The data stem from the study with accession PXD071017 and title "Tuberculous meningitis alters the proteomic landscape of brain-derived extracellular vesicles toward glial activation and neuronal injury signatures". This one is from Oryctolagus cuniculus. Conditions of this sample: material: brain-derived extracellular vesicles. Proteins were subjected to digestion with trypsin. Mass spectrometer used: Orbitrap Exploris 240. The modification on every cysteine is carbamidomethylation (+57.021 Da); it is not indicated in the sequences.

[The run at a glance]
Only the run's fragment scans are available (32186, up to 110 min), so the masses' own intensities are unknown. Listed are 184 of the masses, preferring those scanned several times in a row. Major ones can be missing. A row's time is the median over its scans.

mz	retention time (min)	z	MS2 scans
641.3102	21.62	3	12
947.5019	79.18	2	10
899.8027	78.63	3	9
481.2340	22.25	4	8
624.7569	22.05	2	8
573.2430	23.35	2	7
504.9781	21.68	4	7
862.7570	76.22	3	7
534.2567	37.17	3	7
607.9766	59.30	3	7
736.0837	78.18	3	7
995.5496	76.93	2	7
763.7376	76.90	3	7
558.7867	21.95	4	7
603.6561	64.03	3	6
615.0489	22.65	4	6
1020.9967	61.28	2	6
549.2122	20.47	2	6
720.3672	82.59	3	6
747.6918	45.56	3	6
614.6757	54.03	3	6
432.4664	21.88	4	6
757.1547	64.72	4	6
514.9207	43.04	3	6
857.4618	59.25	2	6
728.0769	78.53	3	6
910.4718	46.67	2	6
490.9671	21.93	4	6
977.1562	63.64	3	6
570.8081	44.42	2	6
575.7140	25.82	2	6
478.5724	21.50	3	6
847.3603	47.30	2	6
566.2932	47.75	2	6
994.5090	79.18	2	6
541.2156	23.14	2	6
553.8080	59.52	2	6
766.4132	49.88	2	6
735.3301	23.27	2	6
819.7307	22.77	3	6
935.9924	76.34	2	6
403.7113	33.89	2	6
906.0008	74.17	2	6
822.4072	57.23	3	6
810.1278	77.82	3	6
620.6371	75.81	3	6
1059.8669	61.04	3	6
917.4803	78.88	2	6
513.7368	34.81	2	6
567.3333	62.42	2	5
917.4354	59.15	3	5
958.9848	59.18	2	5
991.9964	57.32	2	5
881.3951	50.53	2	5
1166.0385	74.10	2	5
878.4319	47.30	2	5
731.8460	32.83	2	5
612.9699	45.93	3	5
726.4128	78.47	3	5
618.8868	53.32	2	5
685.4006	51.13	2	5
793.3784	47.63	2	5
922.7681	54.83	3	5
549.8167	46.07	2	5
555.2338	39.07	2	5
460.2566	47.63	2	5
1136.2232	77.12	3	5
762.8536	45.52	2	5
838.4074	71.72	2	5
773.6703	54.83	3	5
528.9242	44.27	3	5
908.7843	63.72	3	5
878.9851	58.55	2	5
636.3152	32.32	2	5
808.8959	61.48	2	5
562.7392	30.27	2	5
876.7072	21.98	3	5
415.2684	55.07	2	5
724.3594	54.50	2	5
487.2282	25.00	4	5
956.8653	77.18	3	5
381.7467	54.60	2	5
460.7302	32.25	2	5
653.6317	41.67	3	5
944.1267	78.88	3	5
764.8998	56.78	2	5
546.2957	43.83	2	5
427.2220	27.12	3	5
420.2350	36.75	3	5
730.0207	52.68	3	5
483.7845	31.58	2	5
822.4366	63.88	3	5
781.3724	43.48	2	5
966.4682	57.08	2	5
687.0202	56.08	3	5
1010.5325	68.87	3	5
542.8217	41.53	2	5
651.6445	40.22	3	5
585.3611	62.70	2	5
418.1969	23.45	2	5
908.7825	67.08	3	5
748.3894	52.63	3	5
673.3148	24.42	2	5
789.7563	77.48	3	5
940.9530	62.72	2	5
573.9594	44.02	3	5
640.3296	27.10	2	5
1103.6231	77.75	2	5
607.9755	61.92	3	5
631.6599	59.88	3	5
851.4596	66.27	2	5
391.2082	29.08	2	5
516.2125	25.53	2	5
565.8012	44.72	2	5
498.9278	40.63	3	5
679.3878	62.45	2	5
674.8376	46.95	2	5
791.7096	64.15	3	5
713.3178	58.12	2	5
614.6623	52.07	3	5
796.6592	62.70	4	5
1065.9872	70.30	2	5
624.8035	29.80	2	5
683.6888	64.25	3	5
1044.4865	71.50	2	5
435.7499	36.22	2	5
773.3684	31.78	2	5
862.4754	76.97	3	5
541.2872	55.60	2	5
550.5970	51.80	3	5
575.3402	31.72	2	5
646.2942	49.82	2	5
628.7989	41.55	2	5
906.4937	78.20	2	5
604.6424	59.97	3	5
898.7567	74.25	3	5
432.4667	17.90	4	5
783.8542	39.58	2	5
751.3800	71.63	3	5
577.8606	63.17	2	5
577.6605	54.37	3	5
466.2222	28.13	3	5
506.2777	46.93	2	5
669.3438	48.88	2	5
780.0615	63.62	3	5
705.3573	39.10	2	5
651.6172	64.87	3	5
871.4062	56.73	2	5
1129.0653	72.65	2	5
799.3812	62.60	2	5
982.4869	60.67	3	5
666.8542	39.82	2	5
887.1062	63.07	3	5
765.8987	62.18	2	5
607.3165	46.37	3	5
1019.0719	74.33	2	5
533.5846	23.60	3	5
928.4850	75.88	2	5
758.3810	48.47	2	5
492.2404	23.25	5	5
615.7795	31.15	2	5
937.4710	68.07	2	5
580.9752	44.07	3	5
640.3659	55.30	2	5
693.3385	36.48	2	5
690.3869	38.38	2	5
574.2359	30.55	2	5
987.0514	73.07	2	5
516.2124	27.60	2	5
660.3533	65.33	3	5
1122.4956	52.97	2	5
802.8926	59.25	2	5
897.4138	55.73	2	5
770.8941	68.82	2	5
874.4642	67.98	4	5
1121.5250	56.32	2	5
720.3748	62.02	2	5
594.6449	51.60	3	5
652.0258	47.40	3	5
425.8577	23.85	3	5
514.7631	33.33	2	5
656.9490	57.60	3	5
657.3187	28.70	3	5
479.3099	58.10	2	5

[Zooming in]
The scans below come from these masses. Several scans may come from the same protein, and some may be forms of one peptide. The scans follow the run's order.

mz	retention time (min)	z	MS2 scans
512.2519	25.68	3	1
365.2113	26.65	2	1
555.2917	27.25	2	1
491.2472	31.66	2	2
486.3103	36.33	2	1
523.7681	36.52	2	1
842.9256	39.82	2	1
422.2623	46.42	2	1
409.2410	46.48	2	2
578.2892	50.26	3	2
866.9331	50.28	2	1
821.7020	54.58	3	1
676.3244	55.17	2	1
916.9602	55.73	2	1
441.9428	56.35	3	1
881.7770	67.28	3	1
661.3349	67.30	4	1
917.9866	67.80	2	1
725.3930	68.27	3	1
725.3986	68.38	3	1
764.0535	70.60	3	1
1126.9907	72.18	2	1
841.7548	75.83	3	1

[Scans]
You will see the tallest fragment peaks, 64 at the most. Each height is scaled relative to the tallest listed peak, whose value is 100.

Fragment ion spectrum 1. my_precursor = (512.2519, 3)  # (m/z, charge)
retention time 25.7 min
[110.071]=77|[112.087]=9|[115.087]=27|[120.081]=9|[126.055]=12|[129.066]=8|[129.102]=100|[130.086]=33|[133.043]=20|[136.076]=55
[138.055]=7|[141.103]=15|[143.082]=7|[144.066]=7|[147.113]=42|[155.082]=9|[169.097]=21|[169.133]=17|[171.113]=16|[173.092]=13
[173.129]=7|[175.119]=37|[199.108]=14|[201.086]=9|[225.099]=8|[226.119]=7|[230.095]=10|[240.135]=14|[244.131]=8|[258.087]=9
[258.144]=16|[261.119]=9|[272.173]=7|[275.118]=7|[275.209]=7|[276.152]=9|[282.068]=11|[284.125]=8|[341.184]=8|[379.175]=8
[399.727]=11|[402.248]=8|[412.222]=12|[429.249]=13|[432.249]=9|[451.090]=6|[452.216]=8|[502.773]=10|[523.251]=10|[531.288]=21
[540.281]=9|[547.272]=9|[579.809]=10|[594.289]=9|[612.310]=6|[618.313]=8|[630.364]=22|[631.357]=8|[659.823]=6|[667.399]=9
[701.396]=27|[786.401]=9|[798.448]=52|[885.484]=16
Assignment: TPCPGHSPAVEQVR
Estimated confidence: high, 99%
What each peak is: 175.119: y1, 402.248: y3, 531.288: y4, 630.364: y5, 701.396: y6, 798.448: y7, 399.727: y7 2+, 885.484: y8, 540.281: y10 2+, 199.108: b2, 502.773: y9-H2O 2+, 579.809: y11-H2O 2+, 659.823: y12-H2O 2+, 171.113: a2, 379.175: internal-PGHS, 110.071: imm. H, 112.087: imm. R-NH3, 133.043: imm. C(cam)

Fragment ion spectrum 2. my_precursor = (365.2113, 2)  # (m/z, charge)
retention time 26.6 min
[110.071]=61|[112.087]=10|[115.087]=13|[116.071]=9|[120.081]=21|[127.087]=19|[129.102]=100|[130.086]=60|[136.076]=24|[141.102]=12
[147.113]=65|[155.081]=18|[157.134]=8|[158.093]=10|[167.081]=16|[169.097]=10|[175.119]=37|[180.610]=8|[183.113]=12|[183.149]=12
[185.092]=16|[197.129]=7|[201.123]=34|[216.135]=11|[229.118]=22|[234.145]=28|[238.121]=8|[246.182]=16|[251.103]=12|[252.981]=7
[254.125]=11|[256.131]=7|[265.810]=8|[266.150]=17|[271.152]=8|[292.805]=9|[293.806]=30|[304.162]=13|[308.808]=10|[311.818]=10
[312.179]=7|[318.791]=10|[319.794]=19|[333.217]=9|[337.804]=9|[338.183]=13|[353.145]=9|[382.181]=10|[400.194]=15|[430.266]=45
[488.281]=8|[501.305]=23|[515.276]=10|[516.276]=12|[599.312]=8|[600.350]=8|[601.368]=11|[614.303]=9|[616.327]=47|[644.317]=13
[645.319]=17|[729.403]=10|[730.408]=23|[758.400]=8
Assignment: IDAPSVK
Estimated confidence: high, 99%
What each peak is: 147.113: y1, 246.182: y2, 333.217: y3, 430.266: y4, 501.305: y5, 616.327: y6, 229.118: b2, 129.102: y1-H2O, 130.086: y1-NH3, 599.312: y6-NH3, 201.123: a2, 238.121: internal-APS-H2O, 256.131: internal-APS

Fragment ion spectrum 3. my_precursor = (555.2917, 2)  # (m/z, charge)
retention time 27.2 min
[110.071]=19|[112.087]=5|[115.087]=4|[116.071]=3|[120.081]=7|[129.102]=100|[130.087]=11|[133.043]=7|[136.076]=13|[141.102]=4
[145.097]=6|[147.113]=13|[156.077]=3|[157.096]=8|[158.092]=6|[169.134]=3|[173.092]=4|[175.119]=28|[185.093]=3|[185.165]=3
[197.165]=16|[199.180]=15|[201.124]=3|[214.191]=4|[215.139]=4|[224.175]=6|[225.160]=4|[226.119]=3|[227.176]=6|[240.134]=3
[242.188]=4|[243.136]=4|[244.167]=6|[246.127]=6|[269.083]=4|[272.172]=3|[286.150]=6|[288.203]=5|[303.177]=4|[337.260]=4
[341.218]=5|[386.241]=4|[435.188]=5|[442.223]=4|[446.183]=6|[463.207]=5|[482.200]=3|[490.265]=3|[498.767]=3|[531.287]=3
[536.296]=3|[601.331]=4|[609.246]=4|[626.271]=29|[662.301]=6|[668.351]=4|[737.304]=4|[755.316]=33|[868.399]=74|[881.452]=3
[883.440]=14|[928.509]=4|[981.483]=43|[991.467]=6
Assignment: KLLEYCQR
Estimated confidence: high, 99%
What each peak is: 175.119: y1, 303.177: y2, 463.207: y3, 626.271: y4, 755.316: y5, 868.399: y6, 981.483: y7, 242.188: b2, 158.092: y1-NH3, 286.150: y2-NH3, 446.183: y3-NH3, 609.246: y4-NH3, 737.304: y5-H2O, 224.175: b2-H2O, 225.160: b2-NH3, 337.260: b3-H2O, 214.191: a2, 199.180: internal-LL-CO, 215.139: internal-LE-CO, 227.176: internal-LL, 243.136: internal-LE, 112.087: imm. R-NH3, 133.043: imm. C(cam), 136.076: imm. Y

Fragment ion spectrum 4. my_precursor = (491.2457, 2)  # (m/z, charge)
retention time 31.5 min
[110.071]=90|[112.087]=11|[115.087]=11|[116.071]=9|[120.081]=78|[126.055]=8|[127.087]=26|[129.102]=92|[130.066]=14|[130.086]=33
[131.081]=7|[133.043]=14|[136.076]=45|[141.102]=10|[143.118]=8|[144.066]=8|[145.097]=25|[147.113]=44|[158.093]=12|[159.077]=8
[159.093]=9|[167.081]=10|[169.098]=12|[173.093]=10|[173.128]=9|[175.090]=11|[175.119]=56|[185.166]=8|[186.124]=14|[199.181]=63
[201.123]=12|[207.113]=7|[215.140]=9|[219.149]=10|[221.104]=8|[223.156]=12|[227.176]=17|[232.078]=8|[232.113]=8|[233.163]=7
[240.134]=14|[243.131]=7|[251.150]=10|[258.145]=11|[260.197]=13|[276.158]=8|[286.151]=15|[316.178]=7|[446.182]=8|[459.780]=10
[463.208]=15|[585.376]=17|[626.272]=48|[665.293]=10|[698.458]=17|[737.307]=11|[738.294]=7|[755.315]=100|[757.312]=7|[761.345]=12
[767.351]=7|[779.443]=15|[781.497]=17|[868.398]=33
Relative to scan 3, this peptide measures about 128.09 Da lighter. Recurring here: that scan's y1, y3, y4, y5 and y6.
Assignment: LLEYCQR
Estimated confidence: high, 99%
What each peak is: 175.119: y1, 463.208: y3, 626.272: y4, 755.315: y5, 868.398: y6, 227.176: b2, 158.093: y1-NH3, 286.151: y2-NH3, 446.182: y3-NH3, 737.307: y5-H2O, 738.294: y5-NH3, 199.181: a2, 112.087: imm. R-NH3, 133.043: imm. C(cam), 136.076: imm. Y

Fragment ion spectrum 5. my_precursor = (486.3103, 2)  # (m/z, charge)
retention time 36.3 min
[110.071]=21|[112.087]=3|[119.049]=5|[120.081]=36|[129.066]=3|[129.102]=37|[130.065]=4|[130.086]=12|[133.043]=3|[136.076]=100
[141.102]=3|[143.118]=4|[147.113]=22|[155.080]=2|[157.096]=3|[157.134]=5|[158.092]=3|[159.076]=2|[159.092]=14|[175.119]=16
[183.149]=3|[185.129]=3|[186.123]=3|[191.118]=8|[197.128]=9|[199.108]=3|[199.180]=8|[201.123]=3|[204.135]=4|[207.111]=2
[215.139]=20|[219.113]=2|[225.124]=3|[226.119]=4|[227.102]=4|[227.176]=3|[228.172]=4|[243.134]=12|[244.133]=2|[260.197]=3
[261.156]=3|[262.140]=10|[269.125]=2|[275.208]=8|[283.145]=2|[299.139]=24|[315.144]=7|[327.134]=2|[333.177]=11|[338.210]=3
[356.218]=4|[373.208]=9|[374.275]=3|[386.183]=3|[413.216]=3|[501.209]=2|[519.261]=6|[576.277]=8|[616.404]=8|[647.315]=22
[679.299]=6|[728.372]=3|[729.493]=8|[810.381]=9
Assignment: ELLEIVKK
Estimated confidence: high, 99%
What each peak is: 147.113: y1, 275.208: y2, 374.275: y3, 616.404: y5, 729.493: y6, 243.134: b2, 356.218: b3, 129.102: y1-H2O, 130.086: y1-NH3, 225.124: b2-H2O, 338.210: b3-H2O, 215.139: a2
Probably co-isolated: YYAGWADK (2+), giving 262.140: y2, 327.134: b2, 333.177: y3, 576.277: y5, 647.315: y6, 810.381: y7

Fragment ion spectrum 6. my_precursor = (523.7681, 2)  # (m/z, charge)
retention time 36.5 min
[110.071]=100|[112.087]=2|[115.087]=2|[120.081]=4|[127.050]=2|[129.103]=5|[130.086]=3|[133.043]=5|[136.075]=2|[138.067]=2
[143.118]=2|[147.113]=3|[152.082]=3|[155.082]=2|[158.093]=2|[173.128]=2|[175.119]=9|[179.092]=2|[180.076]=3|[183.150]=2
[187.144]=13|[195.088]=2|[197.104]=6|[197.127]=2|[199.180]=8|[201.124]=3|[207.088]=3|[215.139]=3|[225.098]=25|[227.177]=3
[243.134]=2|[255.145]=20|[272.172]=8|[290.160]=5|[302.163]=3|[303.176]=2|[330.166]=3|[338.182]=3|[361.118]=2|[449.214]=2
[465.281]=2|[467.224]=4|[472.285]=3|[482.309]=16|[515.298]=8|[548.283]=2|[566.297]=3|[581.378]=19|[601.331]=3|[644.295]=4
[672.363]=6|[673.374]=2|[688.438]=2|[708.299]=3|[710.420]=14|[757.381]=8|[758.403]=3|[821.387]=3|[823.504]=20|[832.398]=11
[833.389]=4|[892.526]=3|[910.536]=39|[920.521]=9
Assignment: TLCAELSPR
Estimated confidence: high, 99%
What each peak is: 175.119: y1, 272.172: y2, 472.285: y4, 601.331: y5, 672.363: y6, 832.398: y7, 215.139: b2, 158.093: y1-NH3, 255.145: y2-NH3, 197.127: b2-H2O, 187.144: a2, 112.087: imm. R-NH3, 133.043: imm. C(cam)

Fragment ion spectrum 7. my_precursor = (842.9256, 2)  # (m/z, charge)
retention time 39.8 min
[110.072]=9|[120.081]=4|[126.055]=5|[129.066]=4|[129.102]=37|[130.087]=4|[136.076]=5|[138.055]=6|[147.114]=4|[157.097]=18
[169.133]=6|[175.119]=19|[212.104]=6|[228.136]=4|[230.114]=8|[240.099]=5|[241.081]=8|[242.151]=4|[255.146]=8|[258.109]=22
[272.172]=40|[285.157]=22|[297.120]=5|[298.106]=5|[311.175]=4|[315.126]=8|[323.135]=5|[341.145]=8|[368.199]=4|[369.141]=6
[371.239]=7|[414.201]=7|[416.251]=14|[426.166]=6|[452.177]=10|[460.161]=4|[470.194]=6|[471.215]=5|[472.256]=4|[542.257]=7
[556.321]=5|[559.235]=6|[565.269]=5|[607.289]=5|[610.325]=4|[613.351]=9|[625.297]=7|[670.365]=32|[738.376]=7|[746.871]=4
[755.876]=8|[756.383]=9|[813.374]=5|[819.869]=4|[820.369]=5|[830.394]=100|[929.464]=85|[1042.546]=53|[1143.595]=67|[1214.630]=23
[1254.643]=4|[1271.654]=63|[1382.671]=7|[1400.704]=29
Assignment: GVQEGATLVCGGGQVPR
Estimated confidence: high, 99%
What each peak is: 175.119: y1, 272.172: y2, 371.239: y3, 556.321: y5, 670.365: y7, 830.394: y8, 929.464: y9, 1042.546: y10, 1143.595: y11, 1214.630: y12, 1271.654: y13, 1400.704: y14, 157.097: b2, 285.157: b3, 414.201: b4, 542.257: b6, 756.383: b8, 255.146: y2-NH3, 813.374: y8-NH3, 755.876: y15-H2O 2+, 625.297: b7-H2O, 738.376: b8-H2O, 129.102: a2, 129.066: internal-GA, 212.104: internal-GAT-H2O, 228.136: internal-VQ, 230.114: internal-GAT, 240.099: internal-QE-H2O, 258.109: internal-QE

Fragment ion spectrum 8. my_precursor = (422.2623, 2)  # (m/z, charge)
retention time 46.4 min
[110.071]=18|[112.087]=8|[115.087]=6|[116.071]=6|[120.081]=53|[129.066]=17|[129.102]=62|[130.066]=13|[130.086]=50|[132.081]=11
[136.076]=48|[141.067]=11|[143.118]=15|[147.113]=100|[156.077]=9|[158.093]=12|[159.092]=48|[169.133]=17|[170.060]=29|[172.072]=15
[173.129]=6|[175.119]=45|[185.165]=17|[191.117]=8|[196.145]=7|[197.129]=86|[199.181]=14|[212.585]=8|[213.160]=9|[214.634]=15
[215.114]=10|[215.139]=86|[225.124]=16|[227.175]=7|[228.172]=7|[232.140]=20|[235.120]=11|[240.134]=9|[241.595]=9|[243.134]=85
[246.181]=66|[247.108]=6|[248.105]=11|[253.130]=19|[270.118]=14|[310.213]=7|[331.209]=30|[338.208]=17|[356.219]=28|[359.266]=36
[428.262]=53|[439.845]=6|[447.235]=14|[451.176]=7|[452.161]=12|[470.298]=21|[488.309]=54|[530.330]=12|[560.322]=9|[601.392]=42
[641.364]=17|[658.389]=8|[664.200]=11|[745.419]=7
Relative to scan 5, the neutral mass is about 128.10 Da lighter. Recurring here: that scan's b2, b3 and y1. Moved by the same mass: that scan's y3 to 246.181 (y2 here), y5 to 488.309 (y4 here), y6 to 601.392 (y5 here).
Assignment: ELLEIVK
Estimated confidence: high, 99%
What each peak is: 147.113: y1, 246.181: y2, 359.266: y3, 488.309: y4, 601.392: y5, 243.134: b2, 356.219: b3, 129.102: y1-H2O, 130.086: y1-NH3, 228.172: y2-H2O, 470.298: y4-H2O, 225.124: b2-H2O, 338.208: b3-H2O, 215.139: a2

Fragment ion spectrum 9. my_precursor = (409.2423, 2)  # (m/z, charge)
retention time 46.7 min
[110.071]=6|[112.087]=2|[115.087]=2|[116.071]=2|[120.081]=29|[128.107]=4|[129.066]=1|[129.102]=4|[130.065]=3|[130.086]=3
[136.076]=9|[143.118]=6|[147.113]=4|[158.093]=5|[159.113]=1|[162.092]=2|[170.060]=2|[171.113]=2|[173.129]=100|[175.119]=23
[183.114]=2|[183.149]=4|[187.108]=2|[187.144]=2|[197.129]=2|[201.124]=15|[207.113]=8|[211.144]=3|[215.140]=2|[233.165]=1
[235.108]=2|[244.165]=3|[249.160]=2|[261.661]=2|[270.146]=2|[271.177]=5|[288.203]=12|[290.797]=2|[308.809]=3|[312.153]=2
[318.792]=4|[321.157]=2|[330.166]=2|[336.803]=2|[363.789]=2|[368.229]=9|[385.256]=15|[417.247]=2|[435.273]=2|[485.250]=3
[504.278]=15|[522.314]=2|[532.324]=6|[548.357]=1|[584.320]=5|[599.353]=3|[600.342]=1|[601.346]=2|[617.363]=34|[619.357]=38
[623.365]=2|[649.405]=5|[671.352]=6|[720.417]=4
Assignment: SILSELR
Estimated confidence: high, 98%
What each peak is: 175.119: y1, 288.203: y2, 417.247: y3, 504.278: y4, 617.363: y5, 201.124: b2, 158.093: y1-NH3, 271.177: y2-NH3, 599.353: y5-H2O, 600.342: y5-NH3, 183.114: b2-H2O, 173.129: a2, 312.153: internal-LSE-H2O, 330.166: internal-LSE, 112.087: imm. R-NH3

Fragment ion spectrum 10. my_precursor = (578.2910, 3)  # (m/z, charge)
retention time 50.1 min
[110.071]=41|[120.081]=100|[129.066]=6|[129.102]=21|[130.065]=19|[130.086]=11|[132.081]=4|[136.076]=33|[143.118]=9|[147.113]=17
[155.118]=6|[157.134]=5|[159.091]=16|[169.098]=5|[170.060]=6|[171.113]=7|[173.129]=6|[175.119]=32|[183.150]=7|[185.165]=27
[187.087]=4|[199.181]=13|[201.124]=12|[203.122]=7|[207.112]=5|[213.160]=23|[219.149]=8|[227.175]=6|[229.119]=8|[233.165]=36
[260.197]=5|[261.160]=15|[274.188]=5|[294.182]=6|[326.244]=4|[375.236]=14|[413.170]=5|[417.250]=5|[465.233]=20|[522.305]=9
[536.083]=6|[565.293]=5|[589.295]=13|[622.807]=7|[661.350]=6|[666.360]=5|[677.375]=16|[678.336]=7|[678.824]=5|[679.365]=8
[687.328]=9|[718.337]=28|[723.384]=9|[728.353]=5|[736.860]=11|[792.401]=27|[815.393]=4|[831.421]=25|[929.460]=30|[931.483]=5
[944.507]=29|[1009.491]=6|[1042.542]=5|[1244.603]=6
Assignment: LFVEDSIHDQFVQR
Estimated confidence: high, 99%
What each peak is: 175.119: y1, 677.375: y5, 792.401: y6, 929.460: y7, 465.233: y7 2+, 1042.542: y8, 565.293: y9 2+, 1244.603: y10, 622.807: y10 2+, 687.328: y11 2+, 736.860: y12 2+, 261.160: b2, 728.353: y12-NH3 2+, 233.165: a2, 173.129: internal-SI-CO, 201.124: internal-SI, 229.119: internal-VE, 110.071: imm. H, 120.081: imm. F

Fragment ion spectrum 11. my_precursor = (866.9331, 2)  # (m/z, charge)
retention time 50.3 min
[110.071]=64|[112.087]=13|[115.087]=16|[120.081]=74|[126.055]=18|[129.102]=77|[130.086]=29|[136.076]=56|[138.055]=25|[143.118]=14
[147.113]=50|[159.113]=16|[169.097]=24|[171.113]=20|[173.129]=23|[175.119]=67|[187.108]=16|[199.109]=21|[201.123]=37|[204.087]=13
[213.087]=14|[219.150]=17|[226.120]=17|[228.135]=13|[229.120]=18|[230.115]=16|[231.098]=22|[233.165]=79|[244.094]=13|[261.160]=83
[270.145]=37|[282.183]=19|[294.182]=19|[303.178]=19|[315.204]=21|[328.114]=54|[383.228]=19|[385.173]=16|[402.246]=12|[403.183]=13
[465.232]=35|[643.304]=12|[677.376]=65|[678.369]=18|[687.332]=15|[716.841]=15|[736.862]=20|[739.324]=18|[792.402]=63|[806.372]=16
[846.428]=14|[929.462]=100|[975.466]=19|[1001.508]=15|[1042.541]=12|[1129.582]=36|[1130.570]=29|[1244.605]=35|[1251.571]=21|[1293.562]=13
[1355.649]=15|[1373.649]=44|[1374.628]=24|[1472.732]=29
The same neutral mass as scan 10, at another charge and at about the same time. Shared peaks include that scan's y5, y6, y7, y7 2+, y8, y10, y11 2+ and y12 2+.
Assignment: LFVEDSIHDQFVQR
Estimated confidence: high, 99%
What each peak is: 175.119: y1, 303.178: y2, 402.246: y3, 677.376: y5, 792.402: y6, 929.462: y7, 465.232: y7 2+, 1042.541: y8, 1129.582: y9, 1244.605: y10, 1373.649: y11, 687.332: y11 2+, 1472.732: y12, 736.862: y12 2+, 261.160: b2, 1355.649: y11-H2O, 233.165: a2, 173.129: internal-SI-CO, 201.123: internal-SI, 228.135: internal-VQ, 229.120: internal-VE, 244.094: internal-DQ, 110.071: imm. H, 112.087: imm. R-NH3, 120.081: imm. F

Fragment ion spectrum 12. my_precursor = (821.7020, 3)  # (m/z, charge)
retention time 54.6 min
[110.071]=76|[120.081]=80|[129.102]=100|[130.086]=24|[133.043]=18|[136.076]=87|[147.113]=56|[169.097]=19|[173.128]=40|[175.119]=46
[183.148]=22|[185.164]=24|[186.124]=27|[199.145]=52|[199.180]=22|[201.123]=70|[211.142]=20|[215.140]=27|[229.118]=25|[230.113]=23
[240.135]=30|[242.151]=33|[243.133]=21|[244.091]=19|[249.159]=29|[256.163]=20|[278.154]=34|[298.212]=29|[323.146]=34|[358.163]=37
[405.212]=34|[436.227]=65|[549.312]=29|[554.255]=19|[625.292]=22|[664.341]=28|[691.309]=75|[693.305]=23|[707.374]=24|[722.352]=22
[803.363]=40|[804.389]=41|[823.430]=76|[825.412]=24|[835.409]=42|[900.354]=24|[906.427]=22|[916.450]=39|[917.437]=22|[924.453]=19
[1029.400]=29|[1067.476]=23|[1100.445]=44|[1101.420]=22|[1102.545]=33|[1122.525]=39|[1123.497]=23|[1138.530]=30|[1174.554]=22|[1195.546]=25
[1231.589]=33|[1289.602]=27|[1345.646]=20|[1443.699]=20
Assignment: NAHILDGNATDLQAECDAFEMK
Estimated confidence: high, 99%
What each peak is: 147.113: y1, 278.154: y2, 554.255: y4, 625.292: y5, 900.354: y7, 1029.400: y8, 1100.445: y9, 323.146: b3, 436.227: b4, 549.312: b5, 664.341: b6, 835.409: b8, 906.427: b9, 1122.525: b11, 129.102: y1-H2O, 130.086: y1-NH3, 1345.646: b13-H2O, 110.071: imm. H, 120.081: imm. F, 133.043: imm. C(cam)

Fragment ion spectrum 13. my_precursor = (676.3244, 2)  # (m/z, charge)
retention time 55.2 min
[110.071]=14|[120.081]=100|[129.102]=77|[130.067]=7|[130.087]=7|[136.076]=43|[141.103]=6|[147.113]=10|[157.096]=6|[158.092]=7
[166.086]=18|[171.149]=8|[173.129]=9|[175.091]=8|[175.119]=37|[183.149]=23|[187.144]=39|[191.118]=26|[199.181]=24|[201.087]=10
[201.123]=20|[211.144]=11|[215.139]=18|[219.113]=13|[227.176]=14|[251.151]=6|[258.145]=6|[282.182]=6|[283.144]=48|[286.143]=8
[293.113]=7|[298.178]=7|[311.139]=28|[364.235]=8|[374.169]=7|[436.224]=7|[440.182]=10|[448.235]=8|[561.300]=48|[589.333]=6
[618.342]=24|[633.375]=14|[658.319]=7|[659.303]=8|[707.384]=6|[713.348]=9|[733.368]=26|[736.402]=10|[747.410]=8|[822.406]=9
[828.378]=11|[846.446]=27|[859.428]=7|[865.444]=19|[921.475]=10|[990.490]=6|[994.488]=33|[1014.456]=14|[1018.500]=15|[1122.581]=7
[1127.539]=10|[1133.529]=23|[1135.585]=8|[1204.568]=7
Assignment: FADGDIDAVLCR
Estimated confidence: fairly high, 90%
What each peak is: 175.119: y1, 448.235: y3, 618.342: y5, 733.368: y6, 846.446: y7, 1018.500: y9, 1133.529: y10, 1204.568: y11, 219.113: b2, 158.092: y1-NH3, 191.118: a2, 120.081: imm. F
Probably co-isolated: DLKEEFTEALR (2+), giving 589.333: y5, 736.402: y6, 865.444: y7, 994.488: y8, 1122.581: y9

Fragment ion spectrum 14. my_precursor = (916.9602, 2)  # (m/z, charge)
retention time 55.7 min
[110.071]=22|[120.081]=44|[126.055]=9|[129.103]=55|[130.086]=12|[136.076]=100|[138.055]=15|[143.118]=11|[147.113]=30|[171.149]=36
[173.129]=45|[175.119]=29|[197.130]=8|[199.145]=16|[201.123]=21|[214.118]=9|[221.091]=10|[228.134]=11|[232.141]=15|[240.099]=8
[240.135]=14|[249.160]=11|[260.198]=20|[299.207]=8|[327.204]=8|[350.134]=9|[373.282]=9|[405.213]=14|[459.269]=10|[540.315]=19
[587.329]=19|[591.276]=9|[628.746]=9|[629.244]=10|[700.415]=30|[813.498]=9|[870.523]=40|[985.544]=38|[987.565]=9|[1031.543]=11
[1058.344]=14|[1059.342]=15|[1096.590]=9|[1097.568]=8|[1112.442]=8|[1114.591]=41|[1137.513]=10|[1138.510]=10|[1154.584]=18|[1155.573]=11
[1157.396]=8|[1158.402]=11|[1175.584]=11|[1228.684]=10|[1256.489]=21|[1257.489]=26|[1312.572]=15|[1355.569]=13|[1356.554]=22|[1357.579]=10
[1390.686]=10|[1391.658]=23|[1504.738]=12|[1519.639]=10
Assignment: VQTTADSVSDEAELLVR
Estimated confidence: low, 60%
Other candidates: SIYGEKFEDENFLLK at M+1 [very low, 20%]
More than one sequence is compatible with the scan.
What each peak is for the first candidate: 175.119: y1, 1031.543: y9, 1504.738: y14, 228.134: b2

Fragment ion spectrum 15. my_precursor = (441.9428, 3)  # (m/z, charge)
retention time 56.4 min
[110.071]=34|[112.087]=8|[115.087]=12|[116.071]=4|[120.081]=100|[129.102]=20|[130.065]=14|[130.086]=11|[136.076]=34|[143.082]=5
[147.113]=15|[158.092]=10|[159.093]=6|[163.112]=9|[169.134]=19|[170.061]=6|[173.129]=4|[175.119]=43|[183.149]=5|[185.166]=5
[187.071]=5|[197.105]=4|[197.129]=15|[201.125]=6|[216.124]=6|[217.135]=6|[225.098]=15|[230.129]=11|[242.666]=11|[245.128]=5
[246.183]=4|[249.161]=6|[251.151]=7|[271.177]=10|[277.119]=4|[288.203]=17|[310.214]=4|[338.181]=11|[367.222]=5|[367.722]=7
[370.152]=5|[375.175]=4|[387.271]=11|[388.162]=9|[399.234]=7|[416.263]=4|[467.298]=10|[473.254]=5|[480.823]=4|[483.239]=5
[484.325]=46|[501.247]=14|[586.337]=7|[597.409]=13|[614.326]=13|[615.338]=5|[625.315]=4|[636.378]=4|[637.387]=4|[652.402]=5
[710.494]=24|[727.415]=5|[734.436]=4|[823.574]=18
Assignment: IYSHLLLPVLR
Estimated confidence: high, 99%
What each peak is: 175.119: y1, 288.203: y2, 387.271: y3, 484.325: y4, 242.666: y4 2+, 597.409: y5, 710.494: y6, 823.574: y7, 480.823: y8 2+, 501.247: b4, 614.326: b5, 727.415: b6, 158.092: y1-NH3, 271.177: y2-NH3, 467.298: y4-NH3, 483.239: b4-H2O, 249.161: a2, 473.254: a4, 586.337: a5, 169.134: internal-PV-CO, 197.105: internal-SH-CO, 197.129: internal-PV, 225.098: internal-SH, 251.151: internal-HL, 310.214: internal-LPV, 338.181: internal-SHL, 370.152: internal-YSH-H2O, 388.162: internal-YSH, 110.071: imm. H, 112.087: imm. R-NH3, 136.076: imm. Y

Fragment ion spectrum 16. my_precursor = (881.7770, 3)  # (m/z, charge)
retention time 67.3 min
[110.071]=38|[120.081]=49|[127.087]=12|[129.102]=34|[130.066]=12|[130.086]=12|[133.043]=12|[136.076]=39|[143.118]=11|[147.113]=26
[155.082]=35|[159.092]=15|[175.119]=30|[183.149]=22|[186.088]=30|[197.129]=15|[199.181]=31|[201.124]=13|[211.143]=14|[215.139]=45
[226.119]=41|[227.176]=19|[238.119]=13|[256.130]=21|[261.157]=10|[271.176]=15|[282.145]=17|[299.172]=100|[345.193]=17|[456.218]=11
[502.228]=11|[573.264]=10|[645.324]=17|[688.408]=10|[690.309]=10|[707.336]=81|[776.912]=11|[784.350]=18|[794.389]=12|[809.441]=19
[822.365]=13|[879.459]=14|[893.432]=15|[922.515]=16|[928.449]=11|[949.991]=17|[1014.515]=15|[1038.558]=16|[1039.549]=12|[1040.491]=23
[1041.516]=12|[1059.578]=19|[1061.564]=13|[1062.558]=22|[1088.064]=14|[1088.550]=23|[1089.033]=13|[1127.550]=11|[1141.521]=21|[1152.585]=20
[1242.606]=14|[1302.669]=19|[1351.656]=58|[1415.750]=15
Assignment: ELPGAFEAAGFHLNEHLYNMIIR at M+1
Estimated confidence: fairly high, 90%
What each peak is: 175.119: y1, 809.441: y6, 922.515: y7, 1059.578: y8, 1302.669: y10, 1415.750: y11, 776.912: y12 2+, 949.991: y16 2+, 1014.515: y17 2+, 1088.064: y18 2+, 271.176: y2-NH3, 215.139: a2, 226.119: internal-PGA, 502.228: internal-PGAFE, 110.071: imm. H, 120.081: imm. F, 136.076: imm. Y

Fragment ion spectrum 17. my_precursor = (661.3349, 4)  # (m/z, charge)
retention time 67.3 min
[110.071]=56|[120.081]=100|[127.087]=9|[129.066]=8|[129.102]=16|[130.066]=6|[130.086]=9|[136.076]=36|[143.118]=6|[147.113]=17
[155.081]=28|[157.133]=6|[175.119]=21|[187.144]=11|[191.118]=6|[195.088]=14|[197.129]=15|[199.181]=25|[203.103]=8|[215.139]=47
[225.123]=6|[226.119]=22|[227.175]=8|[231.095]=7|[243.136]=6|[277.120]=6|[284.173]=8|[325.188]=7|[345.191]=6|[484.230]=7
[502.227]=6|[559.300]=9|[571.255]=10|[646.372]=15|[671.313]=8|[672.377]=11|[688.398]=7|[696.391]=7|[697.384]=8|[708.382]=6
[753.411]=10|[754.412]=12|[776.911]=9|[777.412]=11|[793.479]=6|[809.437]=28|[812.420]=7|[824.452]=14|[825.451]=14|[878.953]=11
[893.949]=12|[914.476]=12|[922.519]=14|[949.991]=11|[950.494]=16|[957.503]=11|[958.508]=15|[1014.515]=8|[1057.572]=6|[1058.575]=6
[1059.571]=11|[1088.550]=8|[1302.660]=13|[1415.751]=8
Assignment: ELPGAFEAAGFHLNEHLYNMIIR
Estimated confidence: high, 99%
What each peak is: 175.119: y1, 646.372: y5, 809.437: y6, 922.519: y7, 1059.571: y8, 1302.660: y10, 1415.751: y11, 708.382: y11 2+, 776.911: y12 2+, 878.953: y14 2+, 914.476: y15 2+, 949.991: y16 2+, 1014.515: y17 2+, 243.136: b2, 225.123: b2-H2O, 215.139: a2, 127.087: internal-PG-CO, 129.066: internal-GA, 155.081: internal-PG, 199.181: internal-II-CO, 226.119: internal-PGA, 227.175: internal-II, 277.120: internal-FE, 502.227: internal-PGAFE, 110.071: imm. H, 120.081: imm. F, 136.076: imm. Y, 777.412: y12 2+ iso1, 950.494: y16 2+ iso1
Probably co-isolated: IPNIYAIGDVVAGPMLAHK (3+), giving 147.113: y1, 284.173: y2, 325.188: b3, 672.377: b6, 696.391: y6, 753.411: y7, 824.452: y8, 957.503: b9

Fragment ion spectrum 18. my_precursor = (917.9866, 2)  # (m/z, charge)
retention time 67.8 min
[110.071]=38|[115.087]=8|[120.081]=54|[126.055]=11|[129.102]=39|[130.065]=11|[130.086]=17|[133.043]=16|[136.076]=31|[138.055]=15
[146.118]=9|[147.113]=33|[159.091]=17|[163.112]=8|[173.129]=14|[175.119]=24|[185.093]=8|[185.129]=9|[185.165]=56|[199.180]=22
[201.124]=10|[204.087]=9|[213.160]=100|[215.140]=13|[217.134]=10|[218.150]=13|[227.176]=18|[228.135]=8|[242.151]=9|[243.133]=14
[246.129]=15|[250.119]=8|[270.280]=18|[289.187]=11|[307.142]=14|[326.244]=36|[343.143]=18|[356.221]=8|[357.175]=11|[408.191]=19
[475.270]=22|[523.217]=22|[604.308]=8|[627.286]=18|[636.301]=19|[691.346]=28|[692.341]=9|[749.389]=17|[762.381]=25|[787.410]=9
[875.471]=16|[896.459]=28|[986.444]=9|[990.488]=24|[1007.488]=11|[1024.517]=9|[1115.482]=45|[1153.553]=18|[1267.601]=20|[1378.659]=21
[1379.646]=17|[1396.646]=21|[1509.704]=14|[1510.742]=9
Assignment: LVILENYDLASEWAAK
Estimated confidence: high, 99%
What each peak is: 147.113: y1, 218.150: y2, 289.187: y3, 475.270: y4, 604.308: y5, 691.346: y6, 762.381: y7, 875.471: y8, 990.488: y9, 1153.553: y10, 1267.601: y11, 1396.646: y12, 213.160: b2, 326.244: b3, 129.102: y1-H2O, 130.086: y1-NH3, 201.124: y2-NH3, 185.165: a2, 185.129: internal-LA, 199.180: internal-IL-CO, 215.140: internal-LE-CO, 227.176: internal-IL, 243.133: internal-LE, 356.221: internal-ILE, 357.175: internal-LEN, 136.076: imm. Y, 159.091: imm. W

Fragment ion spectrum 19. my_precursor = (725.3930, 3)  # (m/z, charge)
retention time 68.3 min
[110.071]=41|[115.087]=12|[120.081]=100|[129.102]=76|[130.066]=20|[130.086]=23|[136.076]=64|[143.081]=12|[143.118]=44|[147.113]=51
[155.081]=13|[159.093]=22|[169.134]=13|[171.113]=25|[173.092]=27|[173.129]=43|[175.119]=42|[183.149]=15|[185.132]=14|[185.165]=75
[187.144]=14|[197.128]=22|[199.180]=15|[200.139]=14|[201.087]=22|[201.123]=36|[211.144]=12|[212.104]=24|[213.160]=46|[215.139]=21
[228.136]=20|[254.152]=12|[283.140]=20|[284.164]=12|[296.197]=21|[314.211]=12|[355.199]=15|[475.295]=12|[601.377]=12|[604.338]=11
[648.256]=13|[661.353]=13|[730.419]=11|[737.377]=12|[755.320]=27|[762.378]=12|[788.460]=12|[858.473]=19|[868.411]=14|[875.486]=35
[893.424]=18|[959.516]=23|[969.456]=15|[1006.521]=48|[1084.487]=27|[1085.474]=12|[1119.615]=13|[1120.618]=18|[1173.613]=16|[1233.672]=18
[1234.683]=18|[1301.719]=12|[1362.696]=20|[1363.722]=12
Assignment: VLTVTAVQENLMSALEEAKK
Estimated confidence: high, 99%
What each peak is: 147.113: y1, 475.295: y4, 604.338: y5, 788.460: y7, 875.486: y8, 1006.521: y9, 1119.615: y10, 1233.672: y11, 1362.696: y12, 213.160: b2, 314.211: b3, 129.102: y1-H2O, 130.086: y1-NH3, 858.473: y8-NH3, 737.377: y13-NH3 2+, 296.197: b3-H2O, 185.165: a2, 1120.618: y10 iso1, 1234.683: y11 iso1
Probably co-isolated: GLVSSDELAKDVTGAEALLER (3+), giving 171.113: b2, 175.119: y1, 730.419: y6, 959.516: y9, 1173.613: y11, 1301.719: y12

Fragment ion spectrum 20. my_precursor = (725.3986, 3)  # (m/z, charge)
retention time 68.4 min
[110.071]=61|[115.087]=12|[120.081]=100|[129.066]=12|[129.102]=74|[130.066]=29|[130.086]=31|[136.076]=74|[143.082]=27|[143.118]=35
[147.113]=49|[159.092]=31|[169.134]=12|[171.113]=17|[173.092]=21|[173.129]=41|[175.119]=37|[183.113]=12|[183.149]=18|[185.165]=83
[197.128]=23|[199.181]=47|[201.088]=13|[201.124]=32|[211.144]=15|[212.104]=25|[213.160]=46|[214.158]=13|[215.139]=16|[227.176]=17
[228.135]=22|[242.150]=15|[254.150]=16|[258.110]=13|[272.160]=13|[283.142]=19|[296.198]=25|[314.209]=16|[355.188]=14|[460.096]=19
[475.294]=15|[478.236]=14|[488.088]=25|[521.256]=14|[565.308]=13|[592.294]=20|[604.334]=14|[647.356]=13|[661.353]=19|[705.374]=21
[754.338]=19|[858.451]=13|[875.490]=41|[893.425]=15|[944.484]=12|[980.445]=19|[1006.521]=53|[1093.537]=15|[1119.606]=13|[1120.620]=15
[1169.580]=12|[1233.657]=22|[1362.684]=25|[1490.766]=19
Same precursor as scan 19 and at about the same time. The peaks in common include that scan's y1, y4, y5, y8, y9, y10, y11 and y12.
Assignment: VLTVTAVQENLMSALEEAKK
Estimated confidence: high, 99%
What each peak is: 147.113: y1, 475.294: y4, 604.334: y5, 875.490: y8, 1006.521: y9, 1119.606: y10, 1233.657: y11, 1362.684: y12, 1490.766: y13, 213.160: b2, 314.209: b3, 129.102: y1-H2O, 130.086: y1-NH3, 858.451: y8-NH3, 296.198: b3-H2O, 185.165: a2, 254.150: internal-VTA-H2O, 272.160: internal-VTA

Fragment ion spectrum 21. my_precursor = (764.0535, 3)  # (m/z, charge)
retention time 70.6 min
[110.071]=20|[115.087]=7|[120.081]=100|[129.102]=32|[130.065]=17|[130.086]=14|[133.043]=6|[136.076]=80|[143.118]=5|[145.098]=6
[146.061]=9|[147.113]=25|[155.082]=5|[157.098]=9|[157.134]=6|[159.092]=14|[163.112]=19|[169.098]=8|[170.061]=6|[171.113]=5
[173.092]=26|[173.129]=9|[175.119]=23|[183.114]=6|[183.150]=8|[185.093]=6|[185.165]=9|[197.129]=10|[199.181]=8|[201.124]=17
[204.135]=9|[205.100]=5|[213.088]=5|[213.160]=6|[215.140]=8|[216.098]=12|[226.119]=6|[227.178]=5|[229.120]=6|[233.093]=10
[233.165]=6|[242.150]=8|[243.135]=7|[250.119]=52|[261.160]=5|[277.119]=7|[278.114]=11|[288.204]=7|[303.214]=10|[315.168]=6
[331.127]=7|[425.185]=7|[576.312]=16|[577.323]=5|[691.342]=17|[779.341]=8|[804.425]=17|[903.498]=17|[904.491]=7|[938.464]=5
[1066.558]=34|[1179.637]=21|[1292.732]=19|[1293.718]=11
Assignment: unassigned

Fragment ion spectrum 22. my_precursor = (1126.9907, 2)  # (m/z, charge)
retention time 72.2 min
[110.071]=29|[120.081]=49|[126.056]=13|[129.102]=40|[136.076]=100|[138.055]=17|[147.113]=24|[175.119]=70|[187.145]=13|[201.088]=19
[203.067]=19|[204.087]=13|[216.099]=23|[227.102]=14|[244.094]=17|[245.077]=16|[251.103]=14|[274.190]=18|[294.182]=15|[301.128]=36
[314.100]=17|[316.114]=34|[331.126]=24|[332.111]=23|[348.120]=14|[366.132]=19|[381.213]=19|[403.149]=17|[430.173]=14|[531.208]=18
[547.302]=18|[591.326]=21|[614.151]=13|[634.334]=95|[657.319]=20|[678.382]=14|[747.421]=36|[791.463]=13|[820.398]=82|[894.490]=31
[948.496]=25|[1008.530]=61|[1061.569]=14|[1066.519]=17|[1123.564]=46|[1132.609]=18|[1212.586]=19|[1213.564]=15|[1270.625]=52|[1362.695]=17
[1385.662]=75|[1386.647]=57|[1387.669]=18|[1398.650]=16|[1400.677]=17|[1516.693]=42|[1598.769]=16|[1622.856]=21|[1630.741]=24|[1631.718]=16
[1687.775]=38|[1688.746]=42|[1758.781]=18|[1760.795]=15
Assignment: YSDEAGNMDFDNFISCLVR
Estimated confidence: fairly high, 90%
What each peak is: 175.119: y1, 274.190: y2, 547.302: y4, 634.334: y5, 747.421: y6, 894.490: y7, 1008.530: y8, 1123.564: y9, 1270.625: y10, 1385.662: y11, 1516.693: y12, 1630.741: y13, 1687.775: y14, 1758.781: y15, 251.103: b2, 366.132: b3, 348.120: b3-H2O, 201.088: internal-EA, 203.067: internal-SD, 245.077: internal-DE, 314.100: internal-SDE-H2O, 316.114: internal-DEA, 332.111: internal-SDE, 403.149: internal-SDEA, 120.081: imm. F, 136.076: imm. Y
Probably co-isolated: SQDAEVGDGTTSVTLLAAEFLK (2+), giving 147.113: y1, 216.099: b2, 331.126: b3, 531.208: b5, 678.382: y6, 791.463: y7

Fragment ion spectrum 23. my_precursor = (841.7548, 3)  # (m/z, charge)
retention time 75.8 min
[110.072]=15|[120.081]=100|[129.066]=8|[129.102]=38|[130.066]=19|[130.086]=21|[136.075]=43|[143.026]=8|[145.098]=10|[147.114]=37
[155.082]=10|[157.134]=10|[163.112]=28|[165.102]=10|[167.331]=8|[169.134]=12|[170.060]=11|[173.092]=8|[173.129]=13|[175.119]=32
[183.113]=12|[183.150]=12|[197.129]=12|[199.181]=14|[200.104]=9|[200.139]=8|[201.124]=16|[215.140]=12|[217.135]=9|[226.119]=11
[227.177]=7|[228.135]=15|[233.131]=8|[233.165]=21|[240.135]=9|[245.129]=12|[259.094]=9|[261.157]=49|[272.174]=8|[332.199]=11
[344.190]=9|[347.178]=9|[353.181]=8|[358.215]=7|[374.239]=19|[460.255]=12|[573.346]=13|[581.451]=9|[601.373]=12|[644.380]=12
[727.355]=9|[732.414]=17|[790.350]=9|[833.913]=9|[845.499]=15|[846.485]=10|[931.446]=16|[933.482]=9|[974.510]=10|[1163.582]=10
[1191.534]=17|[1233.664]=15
Assignment: LFAQLAGDDMEVSATELMNILNK
Estimated confidence: high, 99%
What each peak is: 147.114: y1, 374.239: y3, 601.373: y5, 732.414: y6, 845.499: y7, 1233.664: y11, 261.157: b2, 332.199: b3, 460.255: b4, 573.346: b5, 644.380: b6, 931.446: b9, 1191.534: b11, 129.102: y1-H2O, 130.086: y1-NH3, 233.165: a2, 129.066: internal-AG, 145.098: internal-AT-CO, 155.082: internal-AT-H2O, 173.092: internal-AT, 199.181: internal-IL-CO, 200.104: internal-AQ, 200.139: internal-NI-CO, 227.177: internal-IL, 228.135: internal-NI, 120.081: imm. F

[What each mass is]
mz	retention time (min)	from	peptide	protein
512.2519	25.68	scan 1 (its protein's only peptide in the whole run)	TPCPGHSPAVEQVR	ELP5 (rests on one peptide)
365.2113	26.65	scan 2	IDAPSVK	XPNPEP1
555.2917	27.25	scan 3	KLLEYCQR	ALDH1L1
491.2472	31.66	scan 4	LLEYCQR	ALDH1L1
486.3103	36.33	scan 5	ELLEIVKK	MAT2A
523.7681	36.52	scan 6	TLCAELSPR	XPNPEP1
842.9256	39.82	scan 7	GVQEGATLVCGGGQVPR	ALDH1L1
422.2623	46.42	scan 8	ELLEIVK	MAT2A
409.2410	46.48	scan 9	SILSELR	XPNPEP1
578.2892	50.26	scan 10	LFVEDSIHDQFVQR	ALDH1L1
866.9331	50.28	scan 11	LFVEDSIHDQFVQR	ALDH1L1
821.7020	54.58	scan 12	NAHILDGNATDLQAECDAFEMK	a variant or close relative of GNPDA1
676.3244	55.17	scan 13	FADGDIDAVLCR	ALDH1L1
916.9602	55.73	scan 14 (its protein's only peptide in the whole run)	VQTTADSVSDEAELLVR (uncertain)	CNTN5, if the peptide is right (rests on one peptide)
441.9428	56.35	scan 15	IYSHLLLPVLR	GART
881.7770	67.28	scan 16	ELPGAFEAAGFHLNEHLYNMIIR at M+1	CAPNS1
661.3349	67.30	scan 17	ELPGAFEAAGFHLNEHLYNMIIR	CAPNS1
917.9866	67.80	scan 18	LVILENYDLASEWAAK	a variant or close relative of GNPDA1
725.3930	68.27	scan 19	VLTVTAVQENLMSALEEAKK	GART
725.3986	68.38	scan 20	VLTVTAVQENLMSALEEAKK	GART
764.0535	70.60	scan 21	no label	-
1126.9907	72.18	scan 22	YSDEAGNMDFDNFISCLVR	CAPNS1
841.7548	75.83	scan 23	LFAQLAGDDMEVSATELMNILNK	CAPNS1

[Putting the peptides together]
- Scans 2, 6 and 9: 3 peptides of X-prolyl aminopeptidase 1 (XPNPEP1, A0A5F9C9M4). These scans cover residues 317-323 and 345-360 of its 649 residues.
- Scans 3, 4, 7, 10, 11 and 13: 5 peptides of 10-formyltetrahydrofolate dehydrogenase (ALDH1L1, G1T8P1). These scans cover residues 653-666, 697-721 and 755-766 of its 842 residues.
- Scans 5 and 8: 2 peptides of S-adenosylmethionine synthase (MAT2A, G1SHD6). These scans cover residues 313-320 of its 364 residues.
- Scans 12 and 18: 2 peptides of Glucosamine-6-phosphate isomerase (GNPDA1, G1TCQ4) or of its close relatives.
- Scans 15, 19 and 20: 2 peptides of Trifunctional purine biosynthetic protein adenosine-3 (GART, G1SKK0). These scans cover residues 386-405 and 661-671 of its 1010 residues.
- Scans 16, 17, 22 and 23: 3 peptides of Calpain small subunit 1 (CAPNS1, P06813). These scans cover residues 102-124, 191-213 and 215-233 of its 266 residues.